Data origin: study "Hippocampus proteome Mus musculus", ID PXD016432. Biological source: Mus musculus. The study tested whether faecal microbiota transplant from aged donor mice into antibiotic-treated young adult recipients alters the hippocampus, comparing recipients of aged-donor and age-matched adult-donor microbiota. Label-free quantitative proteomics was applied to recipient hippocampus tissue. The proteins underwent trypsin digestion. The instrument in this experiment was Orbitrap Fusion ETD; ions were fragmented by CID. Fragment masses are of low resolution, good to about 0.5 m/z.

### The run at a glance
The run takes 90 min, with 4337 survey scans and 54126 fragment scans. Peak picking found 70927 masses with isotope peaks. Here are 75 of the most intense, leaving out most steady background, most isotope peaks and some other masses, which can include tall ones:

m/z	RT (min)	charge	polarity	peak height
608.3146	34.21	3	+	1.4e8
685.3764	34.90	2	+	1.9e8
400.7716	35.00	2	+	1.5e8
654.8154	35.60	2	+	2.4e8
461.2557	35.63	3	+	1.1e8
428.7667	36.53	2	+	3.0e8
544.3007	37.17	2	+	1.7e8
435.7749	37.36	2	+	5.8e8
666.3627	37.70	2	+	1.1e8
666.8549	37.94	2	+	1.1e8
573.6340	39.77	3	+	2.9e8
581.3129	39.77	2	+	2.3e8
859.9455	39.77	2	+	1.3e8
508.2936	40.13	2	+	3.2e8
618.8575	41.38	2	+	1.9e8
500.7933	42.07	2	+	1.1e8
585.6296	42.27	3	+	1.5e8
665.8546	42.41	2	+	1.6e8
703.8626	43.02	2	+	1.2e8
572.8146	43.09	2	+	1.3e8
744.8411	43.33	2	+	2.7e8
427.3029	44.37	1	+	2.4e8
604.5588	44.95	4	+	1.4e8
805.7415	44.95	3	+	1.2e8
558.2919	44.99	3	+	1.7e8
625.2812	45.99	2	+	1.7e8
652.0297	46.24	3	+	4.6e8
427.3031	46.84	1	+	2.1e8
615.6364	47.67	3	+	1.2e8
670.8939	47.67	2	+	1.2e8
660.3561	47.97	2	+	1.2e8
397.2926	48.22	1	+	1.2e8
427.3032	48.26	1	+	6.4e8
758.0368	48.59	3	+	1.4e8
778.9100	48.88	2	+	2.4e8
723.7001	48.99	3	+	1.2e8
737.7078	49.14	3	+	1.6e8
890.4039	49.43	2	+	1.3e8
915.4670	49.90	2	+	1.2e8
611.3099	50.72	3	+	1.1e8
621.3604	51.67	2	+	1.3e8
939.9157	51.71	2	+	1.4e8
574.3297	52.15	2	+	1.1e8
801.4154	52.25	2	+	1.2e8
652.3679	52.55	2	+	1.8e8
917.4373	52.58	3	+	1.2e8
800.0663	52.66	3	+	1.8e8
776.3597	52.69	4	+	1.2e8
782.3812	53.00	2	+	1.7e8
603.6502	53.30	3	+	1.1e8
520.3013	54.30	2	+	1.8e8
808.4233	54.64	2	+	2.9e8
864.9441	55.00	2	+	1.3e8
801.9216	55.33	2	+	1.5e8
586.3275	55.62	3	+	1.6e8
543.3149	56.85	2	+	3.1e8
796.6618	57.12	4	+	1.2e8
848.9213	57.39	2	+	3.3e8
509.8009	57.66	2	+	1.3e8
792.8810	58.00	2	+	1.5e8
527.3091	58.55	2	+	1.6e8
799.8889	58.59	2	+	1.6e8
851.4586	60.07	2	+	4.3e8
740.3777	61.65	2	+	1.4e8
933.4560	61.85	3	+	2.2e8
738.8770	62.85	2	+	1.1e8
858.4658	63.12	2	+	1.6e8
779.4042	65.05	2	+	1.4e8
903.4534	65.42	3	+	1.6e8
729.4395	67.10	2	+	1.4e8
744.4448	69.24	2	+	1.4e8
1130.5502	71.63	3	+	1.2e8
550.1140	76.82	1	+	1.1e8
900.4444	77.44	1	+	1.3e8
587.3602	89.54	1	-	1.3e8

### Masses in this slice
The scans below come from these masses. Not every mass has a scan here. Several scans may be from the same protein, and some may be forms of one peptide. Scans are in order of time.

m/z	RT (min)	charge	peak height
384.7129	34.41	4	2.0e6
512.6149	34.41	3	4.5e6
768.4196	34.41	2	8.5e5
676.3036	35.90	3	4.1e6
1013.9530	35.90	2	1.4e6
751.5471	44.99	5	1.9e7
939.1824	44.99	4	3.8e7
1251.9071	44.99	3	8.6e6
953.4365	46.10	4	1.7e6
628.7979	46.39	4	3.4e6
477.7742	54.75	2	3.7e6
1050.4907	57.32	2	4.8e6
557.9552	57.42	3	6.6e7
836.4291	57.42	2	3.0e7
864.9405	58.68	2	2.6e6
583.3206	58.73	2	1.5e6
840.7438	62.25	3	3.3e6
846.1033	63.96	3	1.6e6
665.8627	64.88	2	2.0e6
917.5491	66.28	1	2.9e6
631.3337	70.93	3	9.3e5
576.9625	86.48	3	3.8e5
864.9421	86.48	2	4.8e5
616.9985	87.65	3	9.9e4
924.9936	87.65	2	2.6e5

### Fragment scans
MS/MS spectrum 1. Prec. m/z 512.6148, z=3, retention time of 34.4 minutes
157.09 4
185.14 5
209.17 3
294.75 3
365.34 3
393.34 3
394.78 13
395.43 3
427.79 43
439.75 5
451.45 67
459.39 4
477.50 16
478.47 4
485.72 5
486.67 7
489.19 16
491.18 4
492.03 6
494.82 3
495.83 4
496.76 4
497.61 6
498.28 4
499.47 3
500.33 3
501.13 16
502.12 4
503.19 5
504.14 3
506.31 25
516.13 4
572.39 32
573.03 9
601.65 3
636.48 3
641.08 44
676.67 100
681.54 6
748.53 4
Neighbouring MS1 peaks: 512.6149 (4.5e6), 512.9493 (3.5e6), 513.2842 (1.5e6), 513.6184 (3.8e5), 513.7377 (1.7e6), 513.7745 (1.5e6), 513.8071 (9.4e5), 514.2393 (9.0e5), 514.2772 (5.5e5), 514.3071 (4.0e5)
Fragment assignments: 185.14 -> b2, 393.34 -> b4, 394.78 -> y6^2, 427.79 -> y10^3, 451.45 -> y11^3, 459.39 -> y7^2, 489.19 -> y12^3, 506.31 -> b5, 572.39 -> y9^2, 641.08 -> y10^2, 676.67 -> y11^2, 681.54 -> b12^2, 748.53 -> b7
Best candidate: ALAHLLEAERQER
ID confidence: 99%
Not ruled out: n/a
Source protein: ProSAAS (Pcsk1n, Q9QXV0)

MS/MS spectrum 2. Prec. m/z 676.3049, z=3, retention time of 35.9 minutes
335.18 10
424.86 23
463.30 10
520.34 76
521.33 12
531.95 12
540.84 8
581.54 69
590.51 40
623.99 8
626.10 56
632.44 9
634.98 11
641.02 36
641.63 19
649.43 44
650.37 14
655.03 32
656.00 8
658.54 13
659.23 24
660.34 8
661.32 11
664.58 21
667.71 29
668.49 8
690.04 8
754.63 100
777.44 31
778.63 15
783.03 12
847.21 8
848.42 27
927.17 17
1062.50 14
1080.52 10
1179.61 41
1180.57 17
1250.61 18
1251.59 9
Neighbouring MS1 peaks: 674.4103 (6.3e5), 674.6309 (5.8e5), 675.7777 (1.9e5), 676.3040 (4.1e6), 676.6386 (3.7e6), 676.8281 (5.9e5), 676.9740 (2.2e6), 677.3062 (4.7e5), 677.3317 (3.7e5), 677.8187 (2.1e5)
Fragment assignments: 335.18 -> y2, 424.86 -> y7^2, 463.30 -> y3, 520.34 -> y4, 521.33 -> y4 13C, 531.95 -> b10-H2O^2, 540.84 -> b10^2, 590.51 -> b11^2, 623.99 -> y17^3, 626.10 -> b12^2, 634.98 -> y11-H2O^2, 649.43 -> y5, 650.37 -> y5 13C, 690.04 -> b13^2, 754.63 -> b14^2, 777.44 -> y6, 778.63 -> y6 13C, 783.03 -> b15^2, 847.21 -> b16^2, 848.42 -> y7, 927.17 -> b17^2, 1062.50 -> b10-H2O, 1080.52 -> b10, 1179.61 -> b11, 1180.57 -> b11 13C, 1250.61 -> b12, 1251.59 -> b12 13C
Best candidate: [Carbamyl]-NEAIQAAHDSVAQEGQC[Carbamidomethyl]R
ID confidence: 70%
Not ruled out: something else, 30%
Source protein: Ubiquitin carboxyl-terminal hydrolase isozyme L1 (Uchl1, Q9R0P9), if the peptide is right

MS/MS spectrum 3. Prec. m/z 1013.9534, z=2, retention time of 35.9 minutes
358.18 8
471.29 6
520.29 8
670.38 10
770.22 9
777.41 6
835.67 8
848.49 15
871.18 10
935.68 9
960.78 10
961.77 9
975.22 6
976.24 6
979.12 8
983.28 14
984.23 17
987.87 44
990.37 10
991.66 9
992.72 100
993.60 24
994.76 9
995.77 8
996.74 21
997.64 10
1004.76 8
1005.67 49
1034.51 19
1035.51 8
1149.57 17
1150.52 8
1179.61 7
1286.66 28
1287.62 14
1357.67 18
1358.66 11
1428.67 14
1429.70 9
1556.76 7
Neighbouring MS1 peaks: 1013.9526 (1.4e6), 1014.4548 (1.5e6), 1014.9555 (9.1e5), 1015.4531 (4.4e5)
Fragment assignments: 358.18 -> b3, 471.29 -> b4, 520.29 -> y4, 670.38 -> b6, 777.41 -> y6, 835.67 -> y15^2, 848.49 -> y7, 871.18 -> y16^2, 935.68 -> y17^2, 1034.51 -> y9, 1035.51 -> y9 13C, 1149.57 -> y10, 1150.52 -> y10 13C, 1179.61 -> b11, 1286.66 -> y11, 1287.62 -> y11 13C, 1357.67 -> y12, 1358.66 -> y12 13C, 1428.67 -> y13, 1429.70 -> y13 13C, 1556.76 -> y14
Best candidate: [Carbamyl]-NEAIQAAHDSVAQEGQC[Carbamidomethyl]R
ID confidence: 85%
Not ruled out: something else, 15%
Source protein: Ubiquitin carboxyl-terminal hydrolase isozyme L1 (Uchl1, Q9R0P9)

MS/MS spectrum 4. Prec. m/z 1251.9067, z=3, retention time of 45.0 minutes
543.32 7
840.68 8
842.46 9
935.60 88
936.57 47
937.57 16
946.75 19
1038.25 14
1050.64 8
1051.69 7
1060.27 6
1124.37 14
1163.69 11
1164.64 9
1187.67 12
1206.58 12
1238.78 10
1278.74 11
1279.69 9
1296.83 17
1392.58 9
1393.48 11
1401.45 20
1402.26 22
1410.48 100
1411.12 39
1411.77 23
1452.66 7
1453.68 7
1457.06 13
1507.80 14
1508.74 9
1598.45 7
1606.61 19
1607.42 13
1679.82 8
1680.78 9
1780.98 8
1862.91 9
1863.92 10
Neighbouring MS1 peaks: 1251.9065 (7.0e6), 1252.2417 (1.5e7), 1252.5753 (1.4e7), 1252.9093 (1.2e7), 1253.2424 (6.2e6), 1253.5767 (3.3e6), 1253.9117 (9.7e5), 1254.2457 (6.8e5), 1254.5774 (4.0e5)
Fragment assignments: 543.32 -> b5, 840.68 -> b15^2, 842.46 -> b8, 935.60 -> y8, 936.57 -> y8 13C, 946.75 -> b17^2, 1038.25 -> y19^2, 1050.64 -> y9, 1060.27 -> b19^2, 1124.37 -> b20^2, 1163.69 -> y10, 1164.64 -> y10 13C, 1187.67 -> y32^3, 1206.58 -> y33^3, 1238.78 -> b23^2, 1278.74 -> y11, 1279.69 -> y11 13C, 1392.58 -> y25^2, 1401.45 -> b26-H2O^2, 1410.48 -> b26^2, 1452.66 -> b13, 1453.68 -> b13 13C, 1457.06 -> y26^2, 1507.80 -> y14, 1508.74 -> y14 13C, 1606.61 -> y29^2, 1679.82 -> b15, 1680.78 -> b15 13C, 1862.91 -> y17, 1863.92 -> y17 13C
Best candidate: HGGYQPSDEHKTDLNPDNLQGGDDLDPNYVLSSR
ID confidence: 90%
Not ruled out: n/a
Source protein: Creatine kinase B-type (Ckb, Q04447)

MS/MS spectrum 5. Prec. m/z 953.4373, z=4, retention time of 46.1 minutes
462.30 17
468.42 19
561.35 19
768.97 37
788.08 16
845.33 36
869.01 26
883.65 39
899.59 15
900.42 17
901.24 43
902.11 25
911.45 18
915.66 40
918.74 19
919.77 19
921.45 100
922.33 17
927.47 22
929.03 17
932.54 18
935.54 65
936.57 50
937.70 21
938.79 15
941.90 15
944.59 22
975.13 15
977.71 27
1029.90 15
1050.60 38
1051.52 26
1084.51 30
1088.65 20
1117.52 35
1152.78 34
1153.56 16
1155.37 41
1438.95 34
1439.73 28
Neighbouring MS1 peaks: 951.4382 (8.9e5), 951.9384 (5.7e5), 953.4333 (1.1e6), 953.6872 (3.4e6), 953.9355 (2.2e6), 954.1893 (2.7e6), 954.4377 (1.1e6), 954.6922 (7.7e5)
Fragment assignments: 462.30 -> y4, 468.42 -> y8^2, 561.35 -> y5, 768.97 -> b20^3, 788.08 -> b21^3, 845.33 -> b23^3, 869.01 -> b15^2, 883.65 -> b24^3, 899.59 -> b8, 921.45 -> b25^3, 935.54 -> y8, 975.13 -> b17^2, 1050.60 -> y9, 1051.52 -> y9 13C, 1084.51 -> b29^3, 1088.65 -> b19^2, 1117.52 -> b30^3, 1152.78 -> b20^2, 1438.95 -> b26^2
Best candidate: [Carbamidomethyl]-HGGYQPSDEHKTDLNPDNLQGGDDLDPNYVLSSR
ID confidence: 15%
Not ruled out: H[Carbamidomethyl]GGYQPSDEHKTDLNPDNLQGGDDLDPNYVLSSR, 5%; HGGYQPSDEH[Carbamidomethyl]KTDLNPDNLQGGDDLDPNYVLSSR, 5%; something else, 75%
The doubt is over which residue is modified.
Source protein: Creatine kinase B-type (Ckb, Q04447), if the peptide is right

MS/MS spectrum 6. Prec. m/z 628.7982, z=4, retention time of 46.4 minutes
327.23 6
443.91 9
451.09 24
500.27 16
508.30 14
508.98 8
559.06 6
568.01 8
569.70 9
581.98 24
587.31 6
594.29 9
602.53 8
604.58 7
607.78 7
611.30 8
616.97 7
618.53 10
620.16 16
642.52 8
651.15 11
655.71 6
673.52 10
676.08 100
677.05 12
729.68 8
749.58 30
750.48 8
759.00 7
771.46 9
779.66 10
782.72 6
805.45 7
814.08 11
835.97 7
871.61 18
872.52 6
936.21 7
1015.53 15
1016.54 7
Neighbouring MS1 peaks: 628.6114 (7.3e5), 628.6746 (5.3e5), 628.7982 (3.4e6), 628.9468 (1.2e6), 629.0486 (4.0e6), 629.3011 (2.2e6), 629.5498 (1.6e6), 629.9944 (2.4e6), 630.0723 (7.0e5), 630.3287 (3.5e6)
Fragment assignments: 327.23 -> b2, 443.91 -> b7^2, 451.09 -> y12^3, 500.27 -> y13^3, 508.30 -> b8^2, 569.70 -> y10^2, 581.98 -> b9^2, 618.53 -> y11-H2O^2 or y16-H2O^3, 642.52 -> b5, 676.08 -> y12^2, 729.68 -> y19^3, 749.58 -> y13^2, 771.46 -> b6, 814.08 -> y14^2, 871.61 -> y15^2, 936.21 -> y16^2, 1015.53 -> b8, 1016.54 -> b8 13C
Best candidate: [Carbamidomethyl]-LRFPAEDEFPDLSSHNNHMAK
ID confidence: 35%
Not ruled out: something else, 65%
Source protein: Creatine kinase B-type (Ckb, Q04447), if the peptide is right

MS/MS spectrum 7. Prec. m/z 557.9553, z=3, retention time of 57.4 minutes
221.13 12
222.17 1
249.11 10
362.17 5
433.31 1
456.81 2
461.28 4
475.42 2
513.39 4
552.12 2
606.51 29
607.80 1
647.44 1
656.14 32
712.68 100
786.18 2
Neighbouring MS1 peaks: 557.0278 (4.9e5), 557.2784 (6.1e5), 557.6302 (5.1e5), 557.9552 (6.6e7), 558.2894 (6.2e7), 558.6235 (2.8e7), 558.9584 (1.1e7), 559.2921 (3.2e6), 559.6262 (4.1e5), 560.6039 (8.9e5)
Fragment assignments: 221.13 -> a2, 249.11 -> b2, 362.17 -> b3, 461.28 -> b4, 513.39 -> y8^2, 606.51 -> y9^2, 656.14 -> y10^2, 712.68 -> y11^2, 786.18 -> y12^2
Best candidate: TFLVWINEEDHLR
ID confidence: 99%
Not ruled out: n/a
Source protein: Creatine kinase B-type (Ckb, Q04447)

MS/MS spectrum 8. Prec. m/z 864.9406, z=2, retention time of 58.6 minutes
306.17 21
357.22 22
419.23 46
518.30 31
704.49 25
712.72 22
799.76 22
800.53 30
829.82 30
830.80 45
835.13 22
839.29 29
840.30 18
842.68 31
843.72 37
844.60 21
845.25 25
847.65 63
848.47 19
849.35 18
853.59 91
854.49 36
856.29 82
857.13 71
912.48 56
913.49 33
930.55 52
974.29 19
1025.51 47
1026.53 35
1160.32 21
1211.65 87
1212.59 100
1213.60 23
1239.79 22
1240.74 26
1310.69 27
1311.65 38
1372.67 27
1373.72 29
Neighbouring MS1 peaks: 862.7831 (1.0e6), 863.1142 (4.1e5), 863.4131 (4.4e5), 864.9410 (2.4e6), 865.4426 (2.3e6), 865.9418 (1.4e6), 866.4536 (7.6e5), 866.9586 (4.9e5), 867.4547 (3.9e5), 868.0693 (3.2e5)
Fragment assignments: none made
Best candidate: none found

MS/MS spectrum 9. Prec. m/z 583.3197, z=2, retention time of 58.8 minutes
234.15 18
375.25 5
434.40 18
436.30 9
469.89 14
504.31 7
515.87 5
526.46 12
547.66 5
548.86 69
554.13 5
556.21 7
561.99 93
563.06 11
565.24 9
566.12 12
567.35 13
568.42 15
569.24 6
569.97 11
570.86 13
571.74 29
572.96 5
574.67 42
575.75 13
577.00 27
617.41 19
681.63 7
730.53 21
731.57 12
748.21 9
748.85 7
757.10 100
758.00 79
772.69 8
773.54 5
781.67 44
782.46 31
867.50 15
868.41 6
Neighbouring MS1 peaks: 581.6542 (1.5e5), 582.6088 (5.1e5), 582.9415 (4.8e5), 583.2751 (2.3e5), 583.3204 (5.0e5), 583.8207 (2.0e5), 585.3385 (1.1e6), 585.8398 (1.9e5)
Fragment assignments: 375.25 -> y3, 434.40 -> y7^2, 436.30 -> b4, 469.89 -> y8^2, 504.31 -> y4, 526.46 -> y9^2, 574.67 -> prec-H2O^2, 617.41 -> y5, 730.53 -> y6, 731.57 -> y6 13C, 867.50 -> y7, 868.41 -> y7 13C
Best candidate: [Carbamyl]-ALAHLLEAER
ID confidence: 75%
Not ruled out: something else, 25%
Source protein: ProSAAS (Pcsk1n, Q9QXV0), if the peptide is right

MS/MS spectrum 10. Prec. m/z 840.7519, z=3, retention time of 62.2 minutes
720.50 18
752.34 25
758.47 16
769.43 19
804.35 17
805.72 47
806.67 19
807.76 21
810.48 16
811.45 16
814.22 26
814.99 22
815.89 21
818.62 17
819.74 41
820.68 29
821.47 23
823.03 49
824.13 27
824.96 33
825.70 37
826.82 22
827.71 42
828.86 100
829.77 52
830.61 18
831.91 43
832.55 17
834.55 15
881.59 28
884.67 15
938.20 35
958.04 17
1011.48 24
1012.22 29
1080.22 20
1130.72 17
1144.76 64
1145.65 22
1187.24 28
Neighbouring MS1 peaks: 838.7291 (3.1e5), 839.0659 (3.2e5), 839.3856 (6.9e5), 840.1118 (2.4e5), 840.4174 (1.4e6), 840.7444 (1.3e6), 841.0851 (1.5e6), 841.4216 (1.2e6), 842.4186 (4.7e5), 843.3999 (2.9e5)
Fragment assignments: 752.34 -> y6, 758.47 -> b6, 824.96 -> y14^2, 827.71 -> b14^2, 834.55 -> prec-H2O^3, 881.59 -> y15^2, 884.67 -> b15^2, 938.20 -> y16^2, 1011.48 -> y17^2, 1080.22 -> y18^2, 1144.76 -> b19^2
Best candidate: VNFHFILFNNVDGHLYELDGR as its M+1 isotope
ID confidence: 45%
Not ruled out: VN[Deamidated]FHFILFNNVDGHLYELDGR, 10%; VNFHFILFNN[Deamidated]VDGHLYELDGR, 5%; something else, 40%
Source protein: Ubiquitin carboxyl-terminal hydrolase isozyme L1 (Uchl1, Q9R0P9), if the peptide is right

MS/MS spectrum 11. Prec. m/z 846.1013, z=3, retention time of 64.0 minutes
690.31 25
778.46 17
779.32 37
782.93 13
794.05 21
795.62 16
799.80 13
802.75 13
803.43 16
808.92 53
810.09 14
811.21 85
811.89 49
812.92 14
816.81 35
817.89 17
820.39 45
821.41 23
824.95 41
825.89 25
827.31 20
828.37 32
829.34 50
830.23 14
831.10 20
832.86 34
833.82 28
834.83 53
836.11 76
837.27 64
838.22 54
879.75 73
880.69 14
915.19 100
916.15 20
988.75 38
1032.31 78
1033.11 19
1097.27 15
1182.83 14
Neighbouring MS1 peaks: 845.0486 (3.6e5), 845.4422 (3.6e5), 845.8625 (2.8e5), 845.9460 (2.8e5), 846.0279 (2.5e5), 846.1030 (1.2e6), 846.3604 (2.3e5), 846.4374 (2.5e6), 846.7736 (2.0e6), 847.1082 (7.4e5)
Fragment assignments: 690.31 -> b6-H2O, 778.46 -> y14^2, 779.32 -> b7, 803.43 -> b14-H2O^2, 836.11 -> y15^2, 879.75 -> y16^2, 915.19 -> y17^2, 988.75 -> y18^2, 1032.31 -> y19^2, 1182.83 -> y22^2
Best candidate: [Carbamyl]-EATESFASDPILYRPVAVALDTK
ID confidence: 35%
Not ruled out: something else, 65%
Source protein: Pyruvate kinase PKM (Pkm, P52480), if the peptide is right

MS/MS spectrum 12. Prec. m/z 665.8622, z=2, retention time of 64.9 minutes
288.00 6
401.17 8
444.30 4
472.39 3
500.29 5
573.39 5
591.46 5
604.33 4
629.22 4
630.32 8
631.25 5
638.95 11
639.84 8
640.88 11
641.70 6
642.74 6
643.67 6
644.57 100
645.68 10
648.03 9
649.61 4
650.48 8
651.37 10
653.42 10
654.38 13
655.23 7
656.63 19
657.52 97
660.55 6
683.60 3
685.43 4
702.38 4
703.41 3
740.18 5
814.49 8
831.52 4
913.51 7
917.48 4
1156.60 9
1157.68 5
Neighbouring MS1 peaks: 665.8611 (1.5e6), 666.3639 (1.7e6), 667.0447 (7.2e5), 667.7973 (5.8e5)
Fragment assignments: 288.00 -> b2, 401.17 -> b3, 444.30 -> y3, 472.39 -> a4, 500.29 -> b4, 573.39 -> y4, 629.22 -> b5, 656.63 -> prec-H2O^2, 685.43 -> y5-NH3, 702.38 -> y5, 814.49 -> y6-NH3, 831.52 -> y6, 913.51 -> y7-NH3, 1156.60 -> b9
Best candidate: [Carbamyl]-LMLVEEELRR
ID confidence: 85%
Not ruled out: something else, 15%
Source protein: Ras/Rap GTPase-activating protein SynGAP (Syngap1, F6SEU4)

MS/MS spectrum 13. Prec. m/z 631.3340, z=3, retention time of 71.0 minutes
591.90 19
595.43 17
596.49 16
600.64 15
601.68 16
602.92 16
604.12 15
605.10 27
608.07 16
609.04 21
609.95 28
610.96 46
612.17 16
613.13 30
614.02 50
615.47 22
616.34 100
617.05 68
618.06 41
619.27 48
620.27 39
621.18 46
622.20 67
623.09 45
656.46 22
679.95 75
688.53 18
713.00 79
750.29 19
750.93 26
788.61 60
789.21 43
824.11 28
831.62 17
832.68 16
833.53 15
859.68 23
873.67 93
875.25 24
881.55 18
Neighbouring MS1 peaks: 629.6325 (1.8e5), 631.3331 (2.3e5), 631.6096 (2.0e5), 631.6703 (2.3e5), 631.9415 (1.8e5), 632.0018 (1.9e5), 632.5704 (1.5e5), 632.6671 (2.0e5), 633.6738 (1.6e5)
Fragment assignments: none made
Best candidate: unknown

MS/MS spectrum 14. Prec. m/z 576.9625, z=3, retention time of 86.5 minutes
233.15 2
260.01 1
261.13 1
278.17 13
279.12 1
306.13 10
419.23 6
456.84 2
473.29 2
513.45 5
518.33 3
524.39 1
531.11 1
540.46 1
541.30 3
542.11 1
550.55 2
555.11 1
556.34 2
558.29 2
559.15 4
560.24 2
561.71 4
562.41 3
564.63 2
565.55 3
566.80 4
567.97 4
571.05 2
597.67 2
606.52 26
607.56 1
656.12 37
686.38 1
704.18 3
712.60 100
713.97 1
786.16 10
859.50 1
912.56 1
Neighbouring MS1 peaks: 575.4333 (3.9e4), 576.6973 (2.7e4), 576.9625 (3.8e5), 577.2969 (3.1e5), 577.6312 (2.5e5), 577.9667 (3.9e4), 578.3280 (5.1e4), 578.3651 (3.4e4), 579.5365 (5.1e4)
Against scan 7, the neutral mass is about 57.02 Da heavier. Recurring here: that scan's y8^2, y9^2, y10^2, y11^2 and y12^2. Shifted by that mass: scan 7's b2 to 306.13, b3 to 419.23, b4 to 518.33.
Fragment assignments: 278.17 -> a2, 306.13 -> b2, 419.23 -> b3, 513.45 -> y8^2, 518.33 -> b4, 606.52 -> y9^2, 656.12 -> y10^2, 712.60 -> y11^2, 786.16 -> y12^2
Best candidate: [Carbamidomethyl]-TFLVWINEEDHLR
ID confidence: 85%
Not ruled out: something else, 15%
Source protein: Creatine kinase B-type (Ckb, Q04447)

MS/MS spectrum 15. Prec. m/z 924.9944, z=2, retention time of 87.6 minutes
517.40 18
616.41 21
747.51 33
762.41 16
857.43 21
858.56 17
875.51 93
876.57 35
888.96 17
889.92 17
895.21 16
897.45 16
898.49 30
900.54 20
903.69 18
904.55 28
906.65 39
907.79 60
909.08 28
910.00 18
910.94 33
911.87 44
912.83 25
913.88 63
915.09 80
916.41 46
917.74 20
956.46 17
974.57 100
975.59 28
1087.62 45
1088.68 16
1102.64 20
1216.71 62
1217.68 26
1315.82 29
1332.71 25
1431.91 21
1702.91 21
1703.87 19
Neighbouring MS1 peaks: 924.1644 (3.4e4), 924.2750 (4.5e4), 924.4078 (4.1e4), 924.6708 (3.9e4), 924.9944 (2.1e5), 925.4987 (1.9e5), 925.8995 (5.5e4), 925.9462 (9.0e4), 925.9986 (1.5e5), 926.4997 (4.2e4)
Fragment assignments: 517.40 -> y5, 616.41 -> y6, 747.51 -> y7, 762.41 -> b7, 857.43 -> b8-H2O, 875.51 -> y8, 876.57 -> y8 13C, 916.41 -> prec-H2O^2, 956.46 -> b9-H2O, 974.57 -> y9, 975.59 -> y9 13C, 1087.62 -> y10, 1088.68 -> y10 13C, 1102.64 -> b10, 1216.71 -> y11, 1217.68 -> y11 13C, 1315.82 -> y12, 1332.71 -> b12, 1431.91 -> b13, 1702.91 -> b16, 1703.87 -> b16 13C
Best candidate: LGFSEVELVQMVVDGVK
ID confidence: 99%
Not ruled out: n/a
Source protein: Creatine kinase B-type (Ckb, Q04447)

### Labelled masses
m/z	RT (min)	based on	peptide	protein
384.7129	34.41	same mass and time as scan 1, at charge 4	ALAHLLEAERQER	Pcsk1n
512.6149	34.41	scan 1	ALAHLLEAERQER	Pcsk1n
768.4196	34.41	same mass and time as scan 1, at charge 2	ALAHLLEAERQER	Pcsk1n
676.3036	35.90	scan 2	[Carbamyl]-NEAIQAAHDSVAQEGQC[Carbamidomethyl]R (uncertain)	Uchl1, if the peptide is right
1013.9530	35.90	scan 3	[Carbamyl]-NEAIQAAHDSVAQEGQC[Carbamidomethyl]R	Uchl1
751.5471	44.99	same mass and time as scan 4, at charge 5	HGGYQPSDEHKTDLNPDNLQGGDDLDPNYVLSSR	Ckb
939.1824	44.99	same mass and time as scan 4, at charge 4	HGGYQPSDEHKTDLNPDNLQGGDDLDPNYVLSSR	Ckb
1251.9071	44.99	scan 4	HGGYQPSDEHKTDLNPDNLQGGDDLDPNYVLSSR	Ckb
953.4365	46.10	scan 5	[Carbamidomethyl]-HGGYQPSDEHKTDLNPDNLQGGDDLDPNYVLSSR (only a guess)	Ckb, if the peptide is right
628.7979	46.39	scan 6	[Carbamidomethyl]-LRFPAEDEFPDLSSHNNHMAK (only a guess)	Ckb, if the peptide is right
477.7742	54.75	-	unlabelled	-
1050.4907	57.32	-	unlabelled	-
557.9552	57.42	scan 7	TFLVWINEEDHLR	Ckb
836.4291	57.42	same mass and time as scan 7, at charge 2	TFLVWINEEDHLR	Ckb
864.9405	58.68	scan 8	unlabelled	-
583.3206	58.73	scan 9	[Carbamyl]-ALAHLLEAER (uncertain)	Pcsk1n, if the peptide is right
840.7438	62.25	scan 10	VNFHFILFNNVDGHLYELDGR as its M+1 isotope (only a guess)	Uchl1, if the peptide is right
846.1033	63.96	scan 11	[Carbamyl]-EATESFASDPILYRPVAVALDTK (only a guess)	Pkm, if the peptide is right
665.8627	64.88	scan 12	[Carbamyl]-LMLVEEELRR	Syngap1
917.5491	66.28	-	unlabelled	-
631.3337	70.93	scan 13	unlabelled	-
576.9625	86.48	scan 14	[Carbamidomethyl]-TFLVWINEEDHLR	Ckb
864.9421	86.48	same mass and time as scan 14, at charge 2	[Carbamidomethyl]-TFLVWINEEDHLR	Ckb
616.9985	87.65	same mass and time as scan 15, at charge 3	LGFSEVELVQMVVDGVK	Ckb
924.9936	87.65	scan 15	LGFSEVELVQMVVDGVK	Ckb

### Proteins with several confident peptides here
- Scans 4, 7, 14 and 15: 3 peptides of Creatine kinase B-type (Ckb, Q04447). These scans cover residues 97-130, 224-236 and 342-358 of its 381 residues. Scans 5 and 6 may belong here too.